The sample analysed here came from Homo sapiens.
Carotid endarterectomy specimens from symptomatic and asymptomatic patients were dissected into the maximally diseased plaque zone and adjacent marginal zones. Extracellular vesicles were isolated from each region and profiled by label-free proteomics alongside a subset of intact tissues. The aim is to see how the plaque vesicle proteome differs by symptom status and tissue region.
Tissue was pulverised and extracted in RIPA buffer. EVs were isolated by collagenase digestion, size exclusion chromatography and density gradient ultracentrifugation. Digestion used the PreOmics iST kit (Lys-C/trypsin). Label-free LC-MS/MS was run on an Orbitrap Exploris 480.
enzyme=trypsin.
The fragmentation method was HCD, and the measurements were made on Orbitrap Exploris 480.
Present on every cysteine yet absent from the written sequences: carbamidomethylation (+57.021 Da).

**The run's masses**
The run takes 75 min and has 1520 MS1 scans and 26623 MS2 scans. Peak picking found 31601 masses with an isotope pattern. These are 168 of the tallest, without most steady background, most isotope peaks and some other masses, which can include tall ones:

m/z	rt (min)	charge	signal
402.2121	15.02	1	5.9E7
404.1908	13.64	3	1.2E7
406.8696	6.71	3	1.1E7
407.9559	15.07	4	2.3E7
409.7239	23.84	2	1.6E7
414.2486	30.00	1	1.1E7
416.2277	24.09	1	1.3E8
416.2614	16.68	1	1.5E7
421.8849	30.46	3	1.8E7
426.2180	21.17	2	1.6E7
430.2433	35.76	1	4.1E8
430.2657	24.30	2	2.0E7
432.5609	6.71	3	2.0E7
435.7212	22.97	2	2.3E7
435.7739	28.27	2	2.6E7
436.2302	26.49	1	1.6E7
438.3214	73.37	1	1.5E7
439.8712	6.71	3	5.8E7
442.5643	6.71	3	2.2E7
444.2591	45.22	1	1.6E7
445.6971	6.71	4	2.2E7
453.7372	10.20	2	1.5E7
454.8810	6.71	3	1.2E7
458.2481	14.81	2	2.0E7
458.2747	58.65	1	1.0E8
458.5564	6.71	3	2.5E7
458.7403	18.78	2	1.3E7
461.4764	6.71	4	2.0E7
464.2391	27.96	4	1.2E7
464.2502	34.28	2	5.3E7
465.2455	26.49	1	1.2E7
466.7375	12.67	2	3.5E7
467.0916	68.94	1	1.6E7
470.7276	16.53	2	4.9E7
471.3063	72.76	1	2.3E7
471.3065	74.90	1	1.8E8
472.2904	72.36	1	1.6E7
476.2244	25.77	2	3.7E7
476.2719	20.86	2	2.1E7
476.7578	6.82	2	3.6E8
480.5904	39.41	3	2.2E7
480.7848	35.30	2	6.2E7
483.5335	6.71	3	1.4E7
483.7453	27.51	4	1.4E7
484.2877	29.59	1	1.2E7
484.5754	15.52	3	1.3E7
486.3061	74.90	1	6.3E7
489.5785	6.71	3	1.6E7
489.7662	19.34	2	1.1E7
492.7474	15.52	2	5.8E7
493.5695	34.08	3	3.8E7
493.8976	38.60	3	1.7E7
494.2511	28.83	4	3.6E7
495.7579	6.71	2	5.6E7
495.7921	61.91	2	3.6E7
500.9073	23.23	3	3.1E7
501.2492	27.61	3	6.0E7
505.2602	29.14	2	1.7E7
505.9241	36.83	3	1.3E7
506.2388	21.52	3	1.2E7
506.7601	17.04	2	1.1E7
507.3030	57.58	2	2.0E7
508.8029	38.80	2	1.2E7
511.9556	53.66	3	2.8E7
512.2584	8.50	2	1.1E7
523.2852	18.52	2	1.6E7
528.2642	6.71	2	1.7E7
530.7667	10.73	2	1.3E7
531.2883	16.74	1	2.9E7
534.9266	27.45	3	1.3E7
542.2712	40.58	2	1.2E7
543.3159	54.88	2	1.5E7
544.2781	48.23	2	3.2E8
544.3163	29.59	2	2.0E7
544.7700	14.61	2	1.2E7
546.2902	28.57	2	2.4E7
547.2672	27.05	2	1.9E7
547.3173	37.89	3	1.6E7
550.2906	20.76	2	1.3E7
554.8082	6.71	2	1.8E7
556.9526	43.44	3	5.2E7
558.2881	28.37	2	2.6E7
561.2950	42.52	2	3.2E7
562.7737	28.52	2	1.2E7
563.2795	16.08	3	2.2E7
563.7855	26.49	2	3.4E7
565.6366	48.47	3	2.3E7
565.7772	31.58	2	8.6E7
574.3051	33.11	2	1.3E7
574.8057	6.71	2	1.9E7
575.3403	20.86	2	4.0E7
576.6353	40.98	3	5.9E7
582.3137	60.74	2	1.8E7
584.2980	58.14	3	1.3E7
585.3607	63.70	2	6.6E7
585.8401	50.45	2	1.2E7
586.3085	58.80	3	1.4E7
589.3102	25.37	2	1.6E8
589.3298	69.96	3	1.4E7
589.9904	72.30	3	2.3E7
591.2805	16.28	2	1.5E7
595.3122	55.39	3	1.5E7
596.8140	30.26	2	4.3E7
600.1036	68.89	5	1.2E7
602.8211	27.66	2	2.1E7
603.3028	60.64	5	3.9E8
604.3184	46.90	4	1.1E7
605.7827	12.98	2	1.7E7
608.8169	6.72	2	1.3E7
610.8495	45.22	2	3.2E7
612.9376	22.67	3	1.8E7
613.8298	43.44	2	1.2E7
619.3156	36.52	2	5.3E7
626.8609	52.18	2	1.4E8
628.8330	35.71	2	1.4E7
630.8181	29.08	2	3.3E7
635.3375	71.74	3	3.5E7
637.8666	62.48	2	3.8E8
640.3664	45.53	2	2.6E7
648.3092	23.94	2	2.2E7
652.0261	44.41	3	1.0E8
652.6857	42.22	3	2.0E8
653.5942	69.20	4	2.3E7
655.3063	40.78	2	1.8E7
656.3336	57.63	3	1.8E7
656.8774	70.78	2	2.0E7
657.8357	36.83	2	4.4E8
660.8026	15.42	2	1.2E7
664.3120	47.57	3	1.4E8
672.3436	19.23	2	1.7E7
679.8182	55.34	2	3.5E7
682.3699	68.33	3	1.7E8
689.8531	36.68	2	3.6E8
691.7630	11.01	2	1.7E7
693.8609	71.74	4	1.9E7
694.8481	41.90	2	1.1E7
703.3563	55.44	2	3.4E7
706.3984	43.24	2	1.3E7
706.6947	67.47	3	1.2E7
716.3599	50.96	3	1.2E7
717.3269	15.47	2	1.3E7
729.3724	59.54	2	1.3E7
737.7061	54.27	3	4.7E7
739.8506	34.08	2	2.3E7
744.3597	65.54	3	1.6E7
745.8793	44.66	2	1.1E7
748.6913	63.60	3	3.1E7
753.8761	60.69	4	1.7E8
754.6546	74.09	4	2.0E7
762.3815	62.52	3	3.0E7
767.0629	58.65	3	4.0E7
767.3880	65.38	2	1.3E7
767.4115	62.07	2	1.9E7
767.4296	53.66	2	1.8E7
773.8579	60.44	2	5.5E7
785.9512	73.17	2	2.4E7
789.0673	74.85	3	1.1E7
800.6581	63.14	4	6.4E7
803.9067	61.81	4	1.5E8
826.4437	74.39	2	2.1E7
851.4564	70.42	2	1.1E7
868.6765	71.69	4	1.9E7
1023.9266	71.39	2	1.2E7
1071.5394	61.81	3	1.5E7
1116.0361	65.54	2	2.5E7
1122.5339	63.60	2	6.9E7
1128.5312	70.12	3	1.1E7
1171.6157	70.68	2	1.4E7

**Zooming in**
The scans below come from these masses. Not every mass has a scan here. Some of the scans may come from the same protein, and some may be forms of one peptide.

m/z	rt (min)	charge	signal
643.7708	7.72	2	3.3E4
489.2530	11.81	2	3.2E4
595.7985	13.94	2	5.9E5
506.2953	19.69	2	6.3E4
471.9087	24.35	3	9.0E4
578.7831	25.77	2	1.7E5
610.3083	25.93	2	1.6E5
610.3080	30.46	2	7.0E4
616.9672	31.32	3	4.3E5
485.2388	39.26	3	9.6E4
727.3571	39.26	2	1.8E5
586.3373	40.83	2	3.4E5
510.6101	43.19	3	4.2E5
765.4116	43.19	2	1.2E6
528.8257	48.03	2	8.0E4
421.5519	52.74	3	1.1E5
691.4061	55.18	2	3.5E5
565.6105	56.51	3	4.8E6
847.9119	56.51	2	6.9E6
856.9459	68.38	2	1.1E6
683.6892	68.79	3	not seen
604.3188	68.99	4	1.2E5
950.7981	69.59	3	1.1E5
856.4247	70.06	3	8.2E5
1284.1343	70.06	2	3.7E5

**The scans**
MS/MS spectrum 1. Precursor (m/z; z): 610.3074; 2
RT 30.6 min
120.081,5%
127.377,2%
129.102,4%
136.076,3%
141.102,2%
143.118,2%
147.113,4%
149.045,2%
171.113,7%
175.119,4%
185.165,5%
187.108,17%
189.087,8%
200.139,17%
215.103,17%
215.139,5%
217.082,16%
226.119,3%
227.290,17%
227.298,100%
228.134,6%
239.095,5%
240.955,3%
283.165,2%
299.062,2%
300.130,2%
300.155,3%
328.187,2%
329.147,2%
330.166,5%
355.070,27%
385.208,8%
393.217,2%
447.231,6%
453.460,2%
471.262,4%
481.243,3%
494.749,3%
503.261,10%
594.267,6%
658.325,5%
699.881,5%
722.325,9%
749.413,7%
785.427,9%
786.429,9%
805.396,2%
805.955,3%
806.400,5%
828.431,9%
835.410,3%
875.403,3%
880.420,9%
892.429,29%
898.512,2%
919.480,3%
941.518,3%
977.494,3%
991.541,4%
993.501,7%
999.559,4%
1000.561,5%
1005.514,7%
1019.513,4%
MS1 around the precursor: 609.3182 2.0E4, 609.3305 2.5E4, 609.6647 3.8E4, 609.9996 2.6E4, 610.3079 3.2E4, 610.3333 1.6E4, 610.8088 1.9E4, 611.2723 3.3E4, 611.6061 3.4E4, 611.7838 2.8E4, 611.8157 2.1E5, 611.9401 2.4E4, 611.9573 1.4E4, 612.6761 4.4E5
Peak identities:
ion	m/z
y1+	175.119
a2+	187.108
b2+	215.103
b3+	328.187
b4+	385.208
y4+	447.231
y9-CH4SO++	471.262
y9-NH3++	494.749
y9++	503.261
y5+	594.267
y6-CH4SO+	658.325
y6+	722.325
y8-CH4SO+	828.431
y7+	835.410
y8-NH3+	875.403
y8+	892.429
y9-CH4SO+	941.518
y9+	1005.514
Best hit: N[Deamidated]VIGLQM[Oxidation]GTNR
Posterior probability: 98%
Other possibilities: none
Protein: Transgelin-2 (TAGLN2, P37802)

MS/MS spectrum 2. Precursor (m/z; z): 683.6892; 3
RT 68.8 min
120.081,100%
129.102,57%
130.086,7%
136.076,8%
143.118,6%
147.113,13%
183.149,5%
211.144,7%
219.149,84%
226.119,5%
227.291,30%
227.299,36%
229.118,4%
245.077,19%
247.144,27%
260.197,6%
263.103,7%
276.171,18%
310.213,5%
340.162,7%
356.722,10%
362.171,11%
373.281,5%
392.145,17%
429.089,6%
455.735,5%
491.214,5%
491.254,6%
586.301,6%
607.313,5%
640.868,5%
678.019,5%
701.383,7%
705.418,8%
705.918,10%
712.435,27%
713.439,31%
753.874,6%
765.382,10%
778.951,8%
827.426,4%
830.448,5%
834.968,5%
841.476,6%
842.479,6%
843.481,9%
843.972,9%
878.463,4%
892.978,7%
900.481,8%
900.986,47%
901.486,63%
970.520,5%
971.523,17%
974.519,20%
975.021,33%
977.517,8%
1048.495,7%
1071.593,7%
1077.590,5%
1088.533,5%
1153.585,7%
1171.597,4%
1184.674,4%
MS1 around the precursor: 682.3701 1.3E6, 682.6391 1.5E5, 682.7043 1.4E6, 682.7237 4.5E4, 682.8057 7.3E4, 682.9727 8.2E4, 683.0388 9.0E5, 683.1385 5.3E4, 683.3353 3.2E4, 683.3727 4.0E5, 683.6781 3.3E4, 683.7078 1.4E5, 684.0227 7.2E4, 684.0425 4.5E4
Peak identities:
ion	m/z
y1-H2O+	129.102
y1-NH3+	130.086
y1+	147.113
b5-H2O++	276.171
b8-H2O++	455.735
b9-H2O++	491.254
b11++	586.301
y5+	607.313
parent-NH3+++	678.019
y7-CH4SO+	701.383
y7+	765.382
b7+	827.426
y8+	878.463
b11-H2O+	1153.585
b11+	1171.597
Best hit: DRLLAEETAATISAIEAM[Oxidation]K
Posterior probability: 90%
Other possibilities: none
Protein: Myosin phosphatase Rho-interacting protein (MPRIP, Q6WCQ1)
Likely also present: VFDEFKPLVEEPQNLIK, charge 3, m/z 682.37; its peaks: b2+ 247.144, y2+ 260.197, b3+ 362.171, y3+ 373.281, b4+ 491.214, y6+ 712.435, y7+ 841.476, y8+ 970.520

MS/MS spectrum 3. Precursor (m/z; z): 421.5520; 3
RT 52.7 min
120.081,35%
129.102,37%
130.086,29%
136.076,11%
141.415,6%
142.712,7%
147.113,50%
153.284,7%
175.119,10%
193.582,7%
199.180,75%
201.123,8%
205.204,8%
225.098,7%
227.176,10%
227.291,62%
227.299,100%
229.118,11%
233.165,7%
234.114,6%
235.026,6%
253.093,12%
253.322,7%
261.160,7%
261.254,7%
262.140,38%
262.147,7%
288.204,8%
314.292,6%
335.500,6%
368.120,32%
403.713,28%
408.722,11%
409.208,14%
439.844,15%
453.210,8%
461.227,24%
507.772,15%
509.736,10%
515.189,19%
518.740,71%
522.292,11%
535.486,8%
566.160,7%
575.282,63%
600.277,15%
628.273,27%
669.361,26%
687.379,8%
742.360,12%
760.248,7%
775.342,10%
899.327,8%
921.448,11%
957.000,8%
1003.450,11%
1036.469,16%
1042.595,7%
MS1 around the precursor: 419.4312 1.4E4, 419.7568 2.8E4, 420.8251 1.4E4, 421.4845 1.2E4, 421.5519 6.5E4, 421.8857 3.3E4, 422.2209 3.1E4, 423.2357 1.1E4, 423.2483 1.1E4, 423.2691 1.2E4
Peak identities: -
Best hit: not identified

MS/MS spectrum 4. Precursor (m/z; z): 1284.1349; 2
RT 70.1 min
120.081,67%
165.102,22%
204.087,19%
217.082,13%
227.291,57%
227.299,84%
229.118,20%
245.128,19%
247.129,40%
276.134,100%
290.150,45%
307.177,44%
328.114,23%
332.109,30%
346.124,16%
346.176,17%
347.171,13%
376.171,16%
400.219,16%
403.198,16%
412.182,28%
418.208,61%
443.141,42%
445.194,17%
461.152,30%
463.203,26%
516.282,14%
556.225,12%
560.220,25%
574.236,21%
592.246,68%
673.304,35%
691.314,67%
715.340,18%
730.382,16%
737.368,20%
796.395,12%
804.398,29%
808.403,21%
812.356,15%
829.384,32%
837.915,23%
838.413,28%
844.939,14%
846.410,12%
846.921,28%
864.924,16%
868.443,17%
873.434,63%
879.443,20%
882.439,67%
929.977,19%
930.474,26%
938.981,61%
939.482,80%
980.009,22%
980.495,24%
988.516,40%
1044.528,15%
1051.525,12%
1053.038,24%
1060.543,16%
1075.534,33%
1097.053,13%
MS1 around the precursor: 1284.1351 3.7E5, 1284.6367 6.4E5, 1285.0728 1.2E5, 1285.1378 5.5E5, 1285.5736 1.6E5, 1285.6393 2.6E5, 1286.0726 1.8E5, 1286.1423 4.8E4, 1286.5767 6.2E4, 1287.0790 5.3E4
Peak identities:
ion	m/z
Imm-F	120.081
internal-ES	217.082
y2-H2O+	229.118
y2+	247.129
internal-FQ	276.134
b3+	290.150
internal-ESE-H2O	328.114
internal-SED	332.109
internal-ESE	346.124
internal-AFQ	347.171
y3+	376.171
internal-LNTA	400.219
internal-PEAN	412.182
b4+	418.208
y4-H2O+	445.194
internal-ESED	461.152
y4+	463.203
y5-H2O+	574.236
y5+	592.246
y6-H2O+	673.304
y6+	691.314
b7+	715.340
b15++	796.395
y7+	804.398
b8-NH3+	812.356
b8+	829.384
b16-H2O++	837.915
b16-NH3++	838.413
b16++	846.921
b17-H2O++	873.434
b17++	882.439
b18-H2O++	929.977
b18-NH3++	930.474
b18++	938.981
b18++ isotope	939.482
b19-NH3++	980.009
b19++	988.516
b20-NH3++	1044.528
b20++	1053.038
y20++	1075.534
Best hit: AAFQPEANPSHLTLNTALVESEDL
Posterior probability: 99%
Other possibilities: none
Protein: Palladin (PALLD, Q8WX93)

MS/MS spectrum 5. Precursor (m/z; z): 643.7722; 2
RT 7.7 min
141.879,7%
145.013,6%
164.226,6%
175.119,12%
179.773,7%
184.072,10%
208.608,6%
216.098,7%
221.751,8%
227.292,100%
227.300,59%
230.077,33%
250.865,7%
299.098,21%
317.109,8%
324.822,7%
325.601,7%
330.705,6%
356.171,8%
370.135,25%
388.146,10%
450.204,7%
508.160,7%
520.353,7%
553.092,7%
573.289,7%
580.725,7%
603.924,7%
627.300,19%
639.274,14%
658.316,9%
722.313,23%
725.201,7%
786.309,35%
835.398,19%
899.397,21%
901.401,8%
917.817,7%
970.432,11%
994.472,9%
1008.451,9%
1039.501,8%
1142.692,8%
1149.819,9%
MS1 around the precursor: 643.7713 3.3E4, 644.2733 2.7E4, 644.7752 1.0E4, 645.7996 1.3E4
Peak identities:
ion	m/z
y1+	175.119
b2+	230.077
b3-H2O+	299.098
b3+	317.109
b4-H2O+	370.135
b4+	388.146
y7++	450.204
y5+	639.274
y6-CH4SO+	722.313
y6+	786.309
y7-CH4SO+	835.398
y7+	899.397
y8+	970.432
Best hit: NDSAIM[Oxidation]SM[Oxidation]ETR
Posterior probability: 99%
Other possibilities: none
Protein: Isoform 2 of Synaptopodin-2 (SYNPO2, Q9UMS6-2)

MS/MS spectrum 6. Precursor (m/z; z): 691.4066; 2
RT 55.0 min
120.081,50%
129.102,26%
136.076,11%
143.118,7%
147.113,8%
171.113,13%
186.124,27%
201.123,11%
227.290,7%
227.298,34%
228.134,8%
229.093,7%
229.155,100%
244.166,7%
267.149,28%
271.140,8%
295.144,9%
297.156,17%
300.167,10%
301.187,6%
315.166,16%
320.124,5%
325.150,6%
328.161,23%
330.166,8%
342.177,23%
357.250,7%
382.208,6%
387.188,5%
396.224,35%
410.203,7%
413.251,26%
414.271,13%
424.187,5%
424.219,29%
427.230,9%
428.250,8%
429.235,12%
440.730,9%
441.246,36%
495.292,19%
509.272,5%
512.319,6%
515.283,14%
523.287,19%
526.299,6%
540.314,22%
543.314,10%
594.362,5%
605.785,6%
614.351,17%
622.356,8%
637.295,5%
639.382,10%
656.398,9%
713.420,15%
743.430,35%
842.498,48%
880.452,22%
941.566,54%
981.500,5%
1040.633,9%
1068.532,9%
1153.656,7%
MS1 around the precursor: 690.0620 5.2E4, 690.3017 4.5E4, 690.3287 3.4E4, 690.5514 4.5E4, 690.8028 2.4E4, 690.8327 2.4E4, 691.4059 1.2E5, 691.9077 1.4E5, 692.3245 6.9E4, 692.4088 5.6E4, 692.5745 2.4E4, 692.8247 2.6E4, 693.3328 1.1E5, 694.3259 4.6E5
Peak identities:
ion	m/z
a2+	143.118
b2+	171.113
internal-GK	186.124
internal-SL	201.123
b3+	228.134
internal-GGN	229.093
y2+	229.155
internal-GNV	271.140
internal-EGK-H2O	297.156
internal-EGK	315.166
b4-NH3+	325.150
internal-GGNV	328.161
internal-SLE	330.166
b4+	342.177
y3+	357.250
internal-SLEG	387.188
a5+	413.251
y4+	414.271
b5-NH3+	424.219
internal-LEGK	428.250
internal-VSLE	429.235
b5+	441.246
a6+	512.319
b6-NH3+	523.287
b6+	540.314
y5+	543.314
b7-NH3+	622.356
b7+	639.382
y6+	656.398
y7+	743.430
y8+	842.498
y9+	941.566
y10+	1040.633
b12+	1153.656
Best hit: LGGNVVVSLEGKPL
Posterior probability: 99%
Other possibilities: none
Protein: Cofilin-2 (CFL2, Q9Y281)

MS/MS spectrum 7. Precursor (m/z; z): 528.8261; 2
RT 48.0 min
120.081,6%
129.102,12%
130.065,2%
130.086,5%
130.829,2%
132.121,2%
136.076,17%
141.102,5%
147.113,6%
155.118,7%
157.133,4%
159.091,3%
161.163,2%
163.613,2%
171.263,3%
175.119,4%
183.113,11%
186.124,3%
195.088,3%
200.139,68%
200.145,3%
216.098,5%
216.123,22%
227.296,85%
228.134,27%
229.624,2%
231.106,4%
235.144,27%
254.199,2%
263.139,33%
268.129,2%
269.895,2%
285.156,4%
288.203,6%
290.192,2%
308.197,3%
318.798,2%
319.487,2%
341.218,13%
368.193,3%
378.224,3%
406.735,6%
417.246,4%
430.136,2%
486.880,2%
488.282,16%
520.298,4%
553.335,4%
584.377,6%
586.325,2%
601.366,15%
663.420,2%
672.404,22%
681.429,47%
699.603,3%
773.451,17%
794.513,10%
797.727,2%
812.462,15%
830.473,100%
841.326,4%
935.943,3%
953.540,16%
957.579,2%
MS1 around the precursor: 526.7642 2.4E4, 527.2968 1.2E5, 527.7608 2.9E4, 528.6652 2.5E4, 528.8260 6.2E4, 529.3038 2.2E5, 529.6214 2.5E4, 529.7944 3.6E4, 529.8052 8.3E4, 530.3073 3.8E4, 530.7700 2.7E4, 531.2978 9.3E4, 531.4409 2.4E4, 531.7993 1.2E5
Peak identities:
ion	m/z
y1-H2O+	129.102
y1-NH3+	130.086
Imm-Y	136.076
y1+	147.113
a2+	235.144
b2+	263.139
internal-IPP	308.197
y6++	341.218
y5+	584.377
y6+	681.429
y7+	794.513
y8+	957.579
Best hit: VYIPPIINK
Posterior probability: 99%
Other possibilities: none
Protein: Hemicentin-1 (HMCN1, Q96RW7)

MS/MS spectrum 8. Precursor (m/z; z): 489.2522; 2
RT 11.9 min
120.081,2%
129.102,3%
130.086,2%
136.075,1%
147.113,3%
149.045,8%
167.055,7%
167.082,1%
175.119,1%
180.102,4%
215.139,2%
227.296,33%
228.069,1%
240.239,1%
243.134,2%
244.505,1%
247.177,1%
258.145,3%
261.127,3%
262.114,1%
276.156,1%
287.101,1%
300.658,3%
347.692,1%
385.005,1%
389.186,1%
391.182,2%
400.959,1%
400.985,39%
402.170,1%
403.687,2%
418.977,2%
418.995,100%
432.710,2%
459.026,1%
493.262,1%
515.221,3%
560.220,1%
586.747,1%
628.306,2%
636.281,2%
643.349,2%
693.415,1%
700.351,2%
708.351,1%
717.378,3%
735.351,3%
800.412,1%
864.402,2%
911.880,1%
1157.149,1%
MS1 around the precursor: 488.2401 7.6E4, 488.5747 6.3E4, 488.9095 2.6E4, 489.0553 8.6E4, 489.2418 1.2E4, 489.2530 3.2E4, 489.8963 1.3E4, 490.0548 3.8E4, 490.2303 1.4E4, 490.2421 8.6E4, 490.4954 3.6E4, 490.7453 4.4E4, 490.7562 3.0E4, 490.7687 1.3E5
Peak identities:
ion	m/z
y1-H2O+	129.102
y1-NH3+	130.086
y1+	147.113
y2-H2O+	258.145
b2+	261.127
y2+	276.156
b3+	389.186
y3+	391.182
y7++	432.710
y6-NH3+	700.351
y6+	717.378
y7-CH4SO+	800.412
Best hit: IM[Oxidation]QVVDEK
Posterior probability: 90%
Other possibilities: none
Protein: Acid ceramidase (ASAH1, Q13510)

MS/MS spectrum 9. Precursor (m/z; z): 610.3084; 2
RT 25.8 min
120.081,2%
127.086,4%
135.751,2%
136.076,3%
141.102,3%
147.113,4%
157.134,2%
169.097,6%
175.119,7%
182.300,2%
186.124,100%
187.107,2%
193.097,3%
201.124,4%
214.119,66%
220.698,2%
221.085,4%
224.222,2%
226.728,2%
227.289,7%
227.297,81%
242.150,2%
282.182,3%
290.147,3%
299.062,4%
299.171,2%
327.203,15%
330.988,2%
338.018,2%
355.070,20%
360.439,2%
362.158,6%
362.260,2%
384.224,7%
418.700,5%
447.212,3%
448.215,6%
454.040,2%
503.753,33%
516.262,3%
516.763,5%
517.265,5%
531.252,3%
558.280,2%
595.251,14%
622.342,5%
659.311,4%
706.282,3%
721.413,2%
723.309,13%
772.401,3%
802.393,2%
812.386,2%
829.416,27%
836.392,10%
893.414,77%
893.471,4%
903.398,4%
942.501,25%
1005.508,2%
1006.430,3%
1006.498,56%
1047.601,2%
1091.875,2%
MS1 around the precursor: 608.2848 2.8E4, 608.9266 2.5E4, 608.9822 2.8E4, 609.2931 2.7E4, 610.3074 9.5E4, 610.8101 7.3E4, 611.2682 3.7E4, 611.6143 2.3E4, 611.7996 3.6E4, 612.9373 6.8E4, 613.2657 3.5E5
Peak identities:
ion	m/z
y1+	175.119
a2+	186.124
b2+	214.119
internal-LQ	242.150
y2+	290.147
internal-GLQ	299.171
b3+	327.203
y6++	362.158
b4+	384.224
y7++	418.700
y8++	447.212
y4+	448.215
y9++	503.753
y5-CH4SO+	531.252
y5+	595.251
y6-CH4SO+	659.311
y6-NH3+	706.282
y6+	723.309
b7+	772.401
b8+	829.416
y7+	836.392
y8+	893.414
y9-CH4SO+	942.501
y9+	1006.498
Best hit: NVIGLQM[Oxidation]GTN[Deamidated]R
Posterior probability: 99%
Other possibilities: none
Protein: Transgelin-2 (TAGLN2, P37802)

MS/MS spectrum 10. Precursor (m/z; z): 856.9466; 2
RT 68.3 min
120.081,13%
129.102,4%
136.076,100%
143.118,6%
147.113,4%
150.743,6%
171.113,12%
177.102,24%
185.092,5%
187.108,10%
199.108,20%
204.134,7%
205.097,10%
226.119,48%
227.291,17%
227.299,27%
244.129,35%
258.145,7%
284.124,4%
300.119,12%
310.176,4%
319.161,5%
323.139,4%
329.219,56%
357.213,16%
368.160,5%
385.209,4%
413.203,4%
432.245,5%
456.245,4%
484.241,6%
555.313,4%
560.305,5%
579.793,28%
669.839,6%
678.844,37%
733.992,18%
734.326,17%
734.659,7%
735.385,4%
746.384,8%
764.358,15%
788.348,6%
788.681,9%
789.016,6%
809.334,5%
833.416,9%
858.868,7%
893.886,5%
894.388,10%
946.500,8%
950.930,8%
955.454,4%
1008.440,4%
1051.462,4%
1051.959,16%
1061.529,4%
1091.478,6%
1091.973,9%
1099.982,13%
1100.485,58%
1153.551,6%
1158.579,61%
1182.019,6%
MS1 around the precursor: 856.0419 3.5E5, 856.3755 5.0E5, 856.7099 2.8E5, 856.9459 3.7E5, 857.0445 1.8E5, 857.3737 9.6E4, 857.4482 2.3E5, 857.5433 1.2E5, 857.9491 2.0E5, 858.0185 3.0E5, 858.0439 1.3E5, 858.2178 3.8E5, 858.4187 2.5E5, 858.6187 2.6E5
Peak identities:
ion	m/z
y1-H2O+	129.102
y1+	147.113
b2+	187.108
y2+	204.134
b3-H2O+	226.119
b3+	244.129
internal-SGL	258.145
y3+	319.161
a4+	329.219
b4+	357.213
internal-PDLS	413.203
y4+	432.245
b6+	555.313
y5+	560.305
y10++	579.793
y12-H2O++	669.839
y12++	678.844
y13++	735.385
y6+	746.384
y7+	833.416
y8+	946.500
y9+	1061.529
y10+	1158.579
Best hit: VSGLPTPDLSWQLDGK
Posterior probability: 99%
Other possibilities: none
Protein: Palladin (PALLD, Q8WX93)

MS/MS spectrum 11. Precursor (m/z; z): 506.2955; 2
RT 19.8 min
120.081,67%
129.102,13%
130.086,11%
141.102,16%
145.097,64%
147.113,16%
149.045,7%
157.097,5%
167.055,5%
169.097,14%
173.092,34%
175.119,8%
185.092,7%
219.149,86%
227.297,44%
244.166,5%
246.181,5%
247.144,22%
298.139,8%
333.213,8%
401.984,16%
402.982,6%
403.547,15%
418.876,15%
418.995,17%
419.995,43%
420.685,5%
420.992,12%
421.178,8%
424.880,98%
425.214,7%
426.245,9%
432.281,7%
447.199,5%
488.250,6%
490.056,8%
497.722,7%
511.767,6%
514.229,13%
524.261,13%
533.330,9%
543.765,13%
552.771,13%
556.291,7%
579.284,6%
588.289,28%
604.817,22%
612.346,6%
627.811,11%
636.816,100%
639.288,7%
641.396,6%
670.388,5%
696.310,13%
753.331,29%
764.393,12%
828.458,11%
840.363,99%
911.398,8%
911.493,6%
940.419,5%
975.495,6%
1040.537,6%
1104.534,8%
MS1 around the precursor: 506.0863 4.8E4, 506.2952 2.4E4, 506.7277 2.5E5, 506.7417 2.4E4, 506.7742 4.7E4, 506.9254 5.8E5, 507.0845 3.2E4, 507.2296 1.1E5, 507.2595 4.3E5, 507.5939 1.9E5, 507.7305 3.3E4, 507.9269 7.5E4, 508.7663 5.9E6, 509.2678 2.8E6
Peak identities:
ion	m/z
y1-H2O+	129.102
y1-NH3+	130.086
y1+	147.113
a2+	157.097
b2+	185.092
y2+	244.166
y6+	641.396
Best hit: SPSVAVVQPK
Posterior probability: 90%
Other possibilities: none
Protein: Electrogenic aspartate/glutamate antiporter SLC25A12, mitochondrial (SLC25A12, O75746)
Likely also present: FVPAEM[Oxidation]GTHTVSVK, charge 3, m/z 506.93; its peaks: y2+ 246.181, b2+ 247.144, y3+ 333.213, y4+ 432.281, y5+ 533.330, y6+ 670.388, y8+ 828.458, y9+ 975.495, y10+ 1104.534

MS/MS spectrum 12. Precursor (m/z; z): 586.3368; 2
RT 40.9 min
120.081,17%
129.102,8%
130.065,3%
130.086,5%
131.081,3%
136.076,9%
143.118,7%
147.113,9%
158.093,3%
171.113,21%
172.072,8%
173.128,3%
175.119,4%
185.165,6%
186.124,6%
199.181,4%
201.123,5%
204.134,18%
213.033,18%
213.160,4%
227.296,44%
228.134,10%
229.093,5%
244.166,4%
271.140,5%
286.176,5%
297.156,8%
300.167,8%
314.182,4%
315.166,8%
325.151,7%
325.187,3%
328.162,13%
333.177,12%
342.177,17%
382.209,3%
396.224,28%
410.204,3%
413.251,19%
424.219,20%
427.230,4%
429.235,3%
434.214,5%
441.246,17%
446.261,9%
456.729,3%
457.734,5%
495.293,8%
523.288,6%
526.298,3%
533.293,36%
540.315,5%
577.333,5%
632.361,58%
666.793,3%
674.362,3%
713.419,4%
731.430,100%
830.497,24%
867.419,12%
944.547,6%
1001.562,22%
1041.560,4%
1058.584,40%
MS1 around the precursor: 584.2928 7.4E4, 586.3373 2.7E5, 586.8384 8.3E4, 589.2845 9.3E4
Compared with scan 6, the neutral mass is about 210.14 Da lighter. Shared peaks include that scan's b2+, b3+, b4+, b5+ and b6+. Moved by the same mass: scan 6's y3+ to 147.113 (y1+ here), y4+ to 204.134 (y2+ here), y5+ to 333.177 (y3+ here), y6+ to 446.261 (y4+ here), y7+ to 533.293 (y5+ here).
Peak identities:
ion	m/z
y1-H2O+	129.102
y1-NH3+	130.086
a2+	143.118
y1+	147.113
b2+	171.113
internal-GN	172.072
internal-SL-CO	173.128
y2-H2O+	186.124
internal-SL	201.123
y2+	204.134
b3+	228.134
internal-GGN	229.093
internal-GNV	271.140
internal-VVS	286.176
a4+	314.182
y3-H2O+	315.166
b4-NH3+	325.151
internal-GGNV	328.162
y3+	333.177
b4+	342.177
a5+	413.251
b5-NH3+	424.219
y4-NH3+	429.235
b5+	441.246
y4+	446.261
b6-NH3+	523.288
y5+	533.293
b6+	540.315
parent-H2O++	577.333
y6+	632.361
y7-H2O+	713.419
y7+	731.430
y8+	830.497
y9+	944.547
y10+	1001.562
y11-NH3+	1041.560
y11+	1058.584
Best hit: LGGNVVVSLEGK
Posterior probability: 99%
Other possibilities: none
Protein: Cofilin-2 (CFL2, Q9Y281)

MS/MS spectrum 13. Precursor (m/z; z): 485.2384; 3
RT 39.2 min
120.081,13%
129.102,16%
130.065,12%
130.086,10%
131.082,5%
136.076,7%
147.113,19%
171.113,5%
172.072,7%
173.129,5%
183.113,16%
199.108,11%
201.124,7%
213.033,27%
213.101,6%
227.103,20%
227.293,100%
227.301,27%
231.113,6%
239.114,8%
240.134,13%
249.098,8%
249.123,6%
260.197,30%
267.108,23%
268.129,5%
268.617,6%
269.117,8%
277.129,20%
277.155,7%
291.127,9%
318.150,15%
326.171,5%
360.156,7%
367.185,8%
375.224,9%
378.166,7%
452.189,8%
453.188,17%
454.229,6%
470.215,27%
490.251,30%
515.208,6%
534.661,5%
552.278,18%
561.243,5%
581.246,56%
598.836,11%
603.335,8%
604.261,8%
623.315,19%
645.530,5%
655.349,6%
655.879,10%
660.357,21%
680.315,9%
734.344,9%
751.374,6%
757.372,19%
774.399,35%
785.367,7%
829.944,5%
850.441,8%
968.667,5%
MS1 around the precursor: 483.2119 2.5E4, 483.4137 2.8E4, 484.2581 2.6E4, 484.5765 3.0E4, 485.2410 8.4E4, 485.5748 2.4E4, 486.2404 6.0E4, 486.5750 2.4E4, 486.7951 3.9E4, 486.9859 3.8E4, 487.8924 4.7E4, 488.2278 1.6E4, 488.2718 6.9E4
Peak identities:
ion	m/z
y1-H2O+	129.102
y1-NH3+	130.086
y1+	147.113
a2+	239.114
b2-H2O+	249.098
y2+	260.197
b2+	267.108
b4++	291.127
y3+	375.224
b3+	453.188
y4+	490.251
b4+	581.246
y5+	603.335
y6+	660.357
b5+	680.315
y7-NH3+	757.372
y7+	774.399
Best hit: HEWQVNGLDDIK
Posterior probability: 99%
Other possibilities: none
Protein: Cofilin-2 (CFL2, Q9Y281)

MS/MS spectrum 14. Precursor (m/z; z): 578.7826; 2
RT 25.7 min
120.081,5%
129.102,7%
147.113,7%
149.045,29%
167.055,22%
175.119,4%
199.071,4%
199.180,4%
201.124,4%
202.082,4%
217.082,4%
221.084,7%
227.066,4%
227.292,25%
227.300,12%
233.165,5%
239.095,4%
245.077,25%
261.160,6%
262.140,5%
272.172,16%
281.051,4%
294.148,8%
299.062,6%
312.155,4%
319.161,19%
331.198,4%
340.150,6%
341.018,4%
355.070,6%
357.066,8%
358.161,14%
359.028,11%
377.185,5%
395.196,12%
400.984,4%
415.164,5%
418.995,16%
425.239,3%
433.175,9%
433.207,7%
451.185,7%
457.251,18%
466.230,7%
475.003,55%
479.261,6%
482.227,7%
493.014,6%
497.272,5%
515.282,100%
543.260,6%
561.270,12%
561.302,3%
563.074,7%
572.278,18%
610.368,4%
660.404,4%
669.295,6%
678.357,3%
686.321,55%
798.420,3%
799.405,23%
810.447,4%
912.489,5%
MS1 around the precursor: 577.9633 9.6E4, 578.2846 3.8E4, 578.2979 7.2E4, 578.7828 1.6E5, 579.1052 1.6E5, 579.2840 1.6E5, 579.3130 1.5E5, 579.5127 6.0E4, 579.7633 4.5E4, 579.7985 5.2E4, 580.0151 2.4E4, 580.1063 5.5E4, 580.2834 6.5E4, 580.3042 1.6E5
Peak identities:
ion	m/z
y1+	175.119
a2+	217.082
b2-H2O+	227.066
b2+	245.077
y2+	272.172
b3-H2O+	340.150
b3+	358.161
y4+	457.251
y5+	572.278
y6-NH3+	669.295
y6+	686.321
y7+	799.405
y8+	912.489
Best hit: EDLLNN[Deamidated]GQPR
Posterior probability: 99%
Other possibilities: none
Protein: Palladin (PALLD, Q8WX93)

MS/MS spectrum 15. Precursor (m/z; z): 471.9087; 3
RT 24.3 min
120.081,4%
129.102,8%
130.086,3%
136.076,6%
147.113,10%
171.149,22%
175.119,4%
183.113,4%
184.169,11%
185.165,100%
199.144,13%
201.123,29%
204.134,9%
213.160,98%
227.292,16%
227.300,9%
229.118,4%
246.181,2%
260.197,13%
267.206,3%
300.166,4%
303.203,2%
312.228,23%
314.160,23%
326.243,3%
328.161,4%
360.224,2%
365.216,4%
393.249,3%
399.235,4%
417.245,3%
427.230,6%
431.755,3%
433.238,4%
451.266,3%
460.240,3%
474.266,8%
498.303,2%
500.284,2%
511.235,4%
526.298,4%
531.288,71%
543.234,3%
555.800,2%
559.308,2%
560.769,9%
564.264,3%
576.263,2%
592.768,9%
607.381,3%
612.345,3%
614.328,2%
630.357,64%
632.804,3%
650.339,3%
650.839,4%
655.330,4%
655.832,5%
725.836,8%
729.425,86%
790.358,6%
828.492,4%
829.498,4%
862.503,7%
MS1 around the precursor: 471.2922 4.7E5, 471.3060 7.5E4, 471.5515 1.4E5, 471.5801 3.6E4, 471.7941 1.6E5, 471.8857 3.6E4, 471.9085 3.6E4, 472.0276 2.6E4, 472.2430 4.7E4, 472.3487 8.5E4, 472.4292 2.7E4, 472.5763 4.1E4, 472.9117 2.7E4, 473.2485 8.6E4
Peak identities:
ion	m/z
Imm-F	120.081
y1-H2O+	129.102
y1-NH3+	130.086
y1+	147.113
y2+	246.181
y3+	393.249
y8++	431.755
y9++	500.284
b10++	511.235
y10-NH3++	555.800
b11-NH3++	576.263
y5+	607.381
y12++	650.339
y12++ isotope	650.839
y8+	862.503
Best hit: NGDQHPSATLFVK
Posterior probability: 90%
Other possibilities: none
Protein: 1-phosphatidylinositol 4,5-bisphosphate phosphodiesterase delta-1 (PLCD1, P51178)

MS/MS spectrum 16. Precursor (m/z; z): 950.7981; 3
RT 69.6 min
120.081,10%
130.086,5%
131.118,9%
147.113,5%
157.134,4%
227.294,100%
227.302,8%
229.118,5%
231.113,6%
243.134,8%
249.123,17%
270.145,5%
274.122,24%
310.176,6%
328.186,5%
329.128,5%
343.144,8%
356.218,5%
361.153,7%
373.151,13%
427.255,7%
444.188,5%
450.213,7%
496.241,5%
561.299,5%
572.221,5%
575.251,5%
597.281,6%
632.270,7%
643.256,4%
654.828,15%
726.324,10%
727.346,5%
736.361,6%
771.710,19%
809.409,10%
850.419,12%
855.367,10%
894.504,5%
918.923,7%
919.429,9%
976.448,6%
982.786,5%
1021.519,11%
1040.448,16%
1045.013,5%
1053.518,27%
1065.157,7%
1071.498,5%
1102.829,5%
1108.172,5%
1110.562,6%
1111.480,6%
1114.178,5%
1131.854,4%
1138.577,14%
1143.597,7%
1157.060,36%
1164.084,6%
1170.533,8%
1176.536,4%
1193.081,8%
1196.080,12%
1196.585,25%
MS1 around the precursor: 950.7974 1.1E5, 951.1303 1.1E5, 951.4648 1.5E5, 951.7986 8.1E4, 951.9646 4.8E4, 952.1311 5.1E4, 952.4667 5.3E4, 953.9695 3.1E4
Peak identities:
ion	m/z
Imm-F	120.081
b2+	274.122
b3-H2O+	343.144
b3+	361.153
y4+	450.213
b5+	575.251
y5+	597.281
b6+	632.270
y6+	726.324
b7-H2O+	727.346
y7+	855.367
y8-CH4SO+	919.429
y9-CH4SO+	976.448
y19-CH4SO++	1021.519
y9+	1040.448
y19-NH3++	1045.013
y19++	1053.518
y10+	1111.480
y21++	1138.577
y22-CH4SO++	1164.084
y22++	1196.080
y22++ isotope	1196.585
Best hit: ICSVDGIPARLDILDTAGQEEFGAM[Oxidation]R
Posterior probability: 90%
Other possibilities: none
Protein: Ras-related protein R-Ras (RRAS, P10301)

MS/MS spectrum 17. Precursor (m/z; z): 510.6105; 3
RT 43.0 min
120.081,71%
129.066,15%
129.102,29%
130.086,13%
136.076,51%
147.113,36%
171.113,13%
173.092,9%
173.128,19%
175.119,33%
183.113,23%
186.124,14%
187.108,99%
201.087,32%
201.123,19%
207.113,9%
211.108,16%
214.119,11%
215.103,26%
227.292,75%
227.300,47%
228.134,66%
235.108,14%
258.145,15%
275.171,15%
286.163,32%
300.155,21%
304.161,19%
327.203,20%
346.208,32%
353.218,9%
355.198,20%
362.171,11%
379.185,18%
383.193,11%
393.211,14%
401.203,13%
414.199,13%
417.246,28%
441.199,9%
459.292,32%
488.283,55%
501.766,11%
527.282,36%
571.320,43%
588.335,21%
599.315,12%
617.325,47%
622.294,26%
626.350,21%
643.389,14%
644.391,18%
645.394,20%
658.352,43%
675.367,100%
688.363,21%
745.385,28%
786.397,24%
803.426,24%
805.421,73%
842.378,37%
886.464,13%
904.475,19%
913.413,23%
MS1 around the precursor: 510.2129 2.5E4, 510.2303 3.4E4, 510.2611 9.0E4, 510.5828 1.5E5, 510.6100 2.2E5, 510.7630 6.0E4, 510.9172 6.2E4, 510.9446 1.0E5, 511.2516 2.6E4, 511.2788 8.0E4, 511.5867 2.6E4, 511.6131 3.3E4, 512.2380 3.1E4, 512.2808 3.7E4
Peak identities:
ion	m/z
y1-H2O+	129.102
y1-NH3+	130.086
y1+	147.113
b2-NH3+	211.108
b2+	228.134
y2-NH3+	258.145
y2+	275.171
internal-VAE	300.155
b3+	327.203
y3+	346.208
y7-H2O++	393.211
internal-AEVT	401.203
internal-NVAE	414.199
y4+	459.292
b5+	527.282
y5+	588.335
b6+	626.350
y6+	675.367
y7-NH3+	786.397
y7+	803.426
y8-H2O+	886.464
y8+	904.475
Best hit: LNVAEVTQSEIAQK
Posterior probability: 99%
Other possibilities: none
Protein: Alpha-parvin (PARVA, Q9NVD7)

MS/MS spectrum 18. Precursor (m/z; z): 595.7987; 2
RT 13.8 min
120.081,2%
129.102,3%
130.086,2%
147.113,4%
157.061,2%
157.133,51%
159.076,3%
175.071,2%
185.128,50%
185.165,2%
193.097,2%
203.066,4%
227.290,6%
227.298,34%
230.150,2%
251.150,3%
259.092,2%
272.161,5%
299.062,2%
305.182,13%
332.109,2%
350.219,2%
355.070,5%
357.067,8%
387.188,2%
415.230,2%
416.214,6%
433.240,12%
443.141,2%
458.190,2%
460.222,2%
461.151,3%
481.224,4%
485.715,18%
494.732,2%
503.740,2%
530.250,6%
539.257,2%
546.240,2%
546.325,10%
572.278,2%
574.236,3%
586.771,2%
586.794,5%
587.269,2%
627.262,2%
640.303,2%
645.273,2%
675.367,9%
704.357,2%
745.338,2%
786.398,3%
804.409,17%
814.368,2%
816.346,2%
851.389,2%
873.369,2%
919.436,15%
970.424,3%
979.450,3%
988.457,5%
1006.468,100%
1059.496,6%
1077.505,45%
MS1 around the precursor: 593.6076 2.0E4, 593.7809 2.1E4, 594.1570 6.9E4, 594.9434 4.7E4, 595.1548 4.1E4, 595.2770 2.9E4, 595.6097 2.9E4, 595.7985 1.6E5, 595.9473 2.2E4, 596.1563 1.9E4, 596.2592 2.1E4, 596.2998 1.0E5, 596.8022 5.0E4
Peak identities:
ion	m/z
y1-H2O+	129.102
y1-NH3+	130.086
y1+	147.113
a2+	157.133
internal-AS	159.076
internal-SD-CO	175.071
b2+	185.128
internal-SD	203.066
y2-H2O+	230.150
internal-EE	259.092
b3+	272.161
y3+	305.182
internal-SDE	332.109
b4+	387.188
y4-H2O+	415.230
y4-NH3+	416.214
y4+	433.240
y8++	460.222
internal-SDEE	461.151
y9-H2O++	494.732
y9++	503.740
y10-H2O++	530.250
y10++	539.257
y5+	546.325
parent-H2O++	586.794
b6-H2O+	627.262
b6+	645.273
y6+	675.367
y7-H2O+	786.398
y7+	804.409
y8+	919.436
y9-H2O+	988.457
y9+	1006.468
y10-H2O+	1059.496
y10+	1077.505
Best hit: IASDEEIQGTK
Posterior probability: 99%
Other possibilities: none
Protein: Palladin (PALLD, Q8WX93)

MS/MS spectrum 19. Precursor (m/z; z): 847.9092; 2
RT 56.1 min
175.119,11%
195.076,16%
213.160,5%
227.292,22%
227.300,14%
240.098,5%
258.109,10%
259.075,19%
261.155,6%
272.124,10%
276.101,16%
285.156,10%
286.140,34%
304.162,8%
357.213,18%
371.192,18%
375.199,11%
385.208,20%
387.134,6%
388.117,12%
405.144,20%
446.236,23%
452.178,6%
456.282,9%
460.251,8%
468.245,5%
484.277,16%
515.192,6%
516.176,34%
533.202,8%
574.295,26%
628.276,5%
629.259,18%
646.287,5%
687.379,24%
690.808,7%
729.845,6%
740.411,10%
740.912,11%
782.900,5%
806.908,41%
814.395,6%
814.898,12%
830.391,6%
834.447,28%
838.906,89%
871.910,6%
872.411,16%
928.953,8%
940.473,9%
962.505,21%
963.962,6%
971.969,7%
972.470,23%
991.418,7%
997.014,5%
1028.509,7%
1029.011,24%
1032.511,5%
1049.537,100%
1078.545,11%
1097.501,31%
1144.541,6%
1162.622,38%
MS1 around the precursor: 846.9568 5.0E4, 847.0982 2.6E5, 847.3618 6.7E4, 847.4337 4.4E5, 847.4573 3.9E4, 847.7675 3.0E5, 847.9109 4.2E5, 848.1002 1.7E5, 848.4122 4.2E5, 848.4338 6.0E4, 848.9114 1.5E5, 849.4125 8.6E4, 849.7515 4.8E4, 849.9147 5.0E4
Peak identities:
ion	m/z
y1+	175.119
internal-EQ-H2O	240.098
internal-EQ	258.109
b2-NH3+	259.075
internal-AAE	272.124
b2+	276.101
y2+	304.162
internal-EQI	371.192
y3+	375.199
b3-H2O+	387.134
b3-NH3+	388.117
b3+	405.144
y4+	446.236
b4-H2O+	515.192
b4-NH3+	516.176
b4+	533.202
y5+	574.295
b5-H2O+	628.276
b5-NH3+	629.259
b5+	646.287
y6+	687.379
y7+	834.447
parent-H2O++	838.906
y8+	962.505
b8-NH3+	991.418
y9-NH3+	1032.511
y9+	1049.537
y10+	1162.622
Best hit: QM[Oxidation]EQISQFLQAAER
Posterior probability: 99%
Other possibilities: none
Protein: Transgelin-2 (TAGLN2, P37802)
Likely also present: IGDVVLSIDGINAQGM[Oxidation]THLEAQNK, charge 3, m/z 847.10; its peaks: y2+ 261.155, b3+ 286.140, b4+ 385.208, y4+ 460.251, b5+ 484.277, y10+ 1144.541

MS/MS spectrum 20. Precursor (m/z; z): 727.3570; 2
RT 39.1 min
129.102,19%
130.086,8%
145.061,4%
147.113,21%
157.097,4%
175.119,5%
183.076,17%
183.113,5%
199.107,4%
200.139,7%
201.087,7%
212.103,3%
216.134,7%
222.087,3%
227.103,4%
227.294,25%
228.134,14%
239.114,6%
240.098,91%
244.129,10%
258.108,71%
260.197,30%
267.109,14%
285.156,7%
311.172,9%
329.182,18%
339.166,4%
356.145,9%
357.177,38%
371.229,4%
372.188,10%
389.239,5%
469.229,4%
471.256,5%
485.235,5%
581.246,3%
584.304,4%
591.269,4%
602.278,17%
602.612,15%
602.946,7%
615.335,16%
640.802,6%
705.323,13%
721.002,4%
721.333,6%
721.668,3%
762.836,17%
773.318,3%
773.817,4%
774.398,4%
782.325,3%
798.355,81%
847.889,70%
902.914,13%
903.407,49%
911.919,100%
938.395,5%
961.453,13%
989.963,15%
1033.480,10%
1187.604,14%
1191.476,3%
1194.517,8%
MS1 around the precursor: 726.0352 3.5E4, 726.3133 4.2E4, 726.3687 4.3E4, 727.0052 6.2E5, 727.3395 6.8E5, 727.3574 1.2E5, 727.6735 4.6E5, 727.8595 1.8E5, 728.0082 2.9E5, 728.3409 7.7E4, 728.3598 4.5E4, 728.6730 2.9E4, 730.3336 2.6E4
The same neutral mass as scan 13, in a different charge state and at about the same time. Shared peaks include scan 13's b2+, b4+, y1+, y2+ and y7+.
Peak identities:
ion	m/z
y1-H2O+	129.102
y1-NH3+	130.086
y1+	147.113
a2+	239.114
y2+	260.197
b2+	267.109
b4+	581.246
y7+	774.398
y10+	1187.604
b10+	1194.517
Best hit: HEWQVNGLDDIK
Posterior probability: 90%
Other possibilities: none
Protein: Cofilin-2 (CFL2, Q9Y281)

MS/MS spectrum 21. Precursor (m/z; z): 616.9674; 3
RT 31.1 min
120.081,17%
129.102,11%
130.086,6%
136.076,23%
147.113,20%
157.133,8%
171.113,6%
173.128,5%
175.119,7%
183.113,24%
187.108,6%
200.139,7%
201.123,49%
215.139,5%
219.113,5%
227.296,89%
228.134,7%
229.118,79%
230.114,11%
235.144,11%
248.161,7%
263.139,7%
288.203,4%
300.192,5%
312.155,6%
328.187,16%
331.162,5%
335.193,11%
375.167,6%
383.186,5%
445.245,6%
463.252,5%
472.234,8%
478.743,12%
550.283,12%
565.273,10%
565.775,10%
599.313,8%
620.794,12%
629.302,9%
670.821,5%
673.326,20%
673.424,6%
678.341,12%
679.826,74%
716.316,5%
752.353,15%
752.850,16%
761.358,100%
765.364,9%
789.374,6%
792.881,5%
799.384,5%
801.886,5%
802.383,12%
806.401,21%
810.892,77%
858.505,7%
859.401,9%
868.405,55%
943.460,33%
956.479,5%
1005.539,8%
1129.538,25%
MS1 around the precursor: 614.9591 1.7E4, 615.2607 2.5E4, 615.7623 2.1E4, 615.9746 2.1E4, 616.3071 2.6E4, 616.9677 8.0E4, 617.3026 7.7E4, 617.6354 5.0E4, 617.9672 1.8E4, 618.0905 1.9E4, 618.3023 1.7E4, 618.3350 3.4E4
Peak identities:
ion	m/z
y1-H2O+	129.102
y1-NH3+	130.086
Imm-Y	136.076
y1+	147.113
a2+	201.123
b2+	229.118
internal-TQ	230.114
internal-VY-CO	235.144
y2+	248.161
internal-VY	263.139
a3+	300.192
b3+	328.187
y6-NH3++	331.162
y3+	335.193
y4-H2O+	445.245
y4+	463.252
y8++	472.234
y5+	550.283
y9++	565.273
y9++ isotope	565.775
y10-NH3++	620.794
y10++	629.302
y11-H2O++	670.821
y6+	678.341
y11++	679.826
y12-H2O++	752.353
y12-NH3++	752.850
y12++	761.358
y7-NH3+	789.374
y13-H2O++	801.886
y13-NH3++	802.383
y7+	806.401
y13++	810.892
y14-H2O++	859.401
y14++	868.405
y8+	943.460
y9+	1129.538
Best hit: LDVYTQWHQQSQSTK
Posterior probability: 99%
Other possibilities: none
Protein: Palladin (PALLD, Q8WX93)

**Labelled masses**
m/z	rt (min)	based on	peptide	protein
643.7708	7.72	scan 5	NDSAIM[Oxidation]SM[Oxidation]ETR	SYNPO2
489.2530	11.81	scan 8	IM[Oxidation]QVVDEK	ASAH1
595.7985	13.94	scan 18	IASDEEIQGTK	PALLD
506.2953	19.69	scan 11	SPSVAVVQPK	SLC25A12
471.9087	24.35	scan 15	NGDQHPSATLFVK	PLCD1
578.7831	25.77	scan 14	EDLLNN[Deamidated]GQPR	PALLD
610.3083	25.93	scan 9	NVIGLQM[Oxidation]GTN[Deamidated]R	TAGLN2
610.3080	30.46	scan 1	N[Deamidated]VIGLQM[Oxidation]GTNR	TAGLN2
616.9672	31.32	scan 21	LDVYTQWHQQSQSTK	PALLD
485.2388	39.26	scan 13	HEWQVNGLDDIK	CFL2
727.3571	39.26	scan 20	HEWQVNGLDDIK	CFL2
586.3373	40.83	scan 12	LGGNVVVSLEGK	CFL2
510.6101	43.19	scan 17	LNVAEVTQSEIAQK	PARVA
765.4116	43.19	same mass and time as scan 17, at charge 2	LNVAEVTQSEIAQK	PARVA
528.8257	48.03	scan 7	VYIPPIINK	HMCN1
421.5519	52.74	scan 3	not assigned	-
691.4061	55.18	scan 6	LGGNVVVSLEGKPL	CFL2
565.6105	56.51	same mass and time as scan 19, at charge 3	QM[Oxidation]EQISQFLQAAER	TAGLN2
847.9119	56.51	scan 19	QM[Oxidation]EQISQFLQAAER	TAGLN2
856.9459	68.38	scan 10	VSGLPTPDLSWQLDGK	PALLD
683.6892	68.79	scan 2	DRLLAEETAATISAIEAM[Oxidation]K	MPRIP
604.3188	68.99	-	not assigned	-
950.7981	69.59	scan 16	ICSVDGIPARLDILDTAGQEEFGAM[Oxidation]R	RRAS
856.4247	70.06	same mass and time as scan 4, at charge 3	AAFQPEANPSHLTLNTALVESEDL	PALLD
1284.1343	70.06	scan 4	AAFQPEANPSHLTLNTALVESEDL	PALLD

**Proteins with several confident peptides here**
- Scans 1, 9 and 19: 2 peptides of Transgelin-2 (TAGLN2, P37802). These scans cover residues 89-102 and 172-182 of its 199 residues.
- Scans 4, 10, 14, 18 and 21: 5 peptides of Palladin (PALLD, Q8WX93). These scans cover residues 891-901, 916-925, 1158-1173, 1323-1337 and 1360-1383 of its 1383 residues.
- Scans 6, 12, 13 and 20: 3 peptides of Cofilin-2 (CFL2, Q9Y281). These scans cover residues 133-144 and 153-166 of its 166 residues.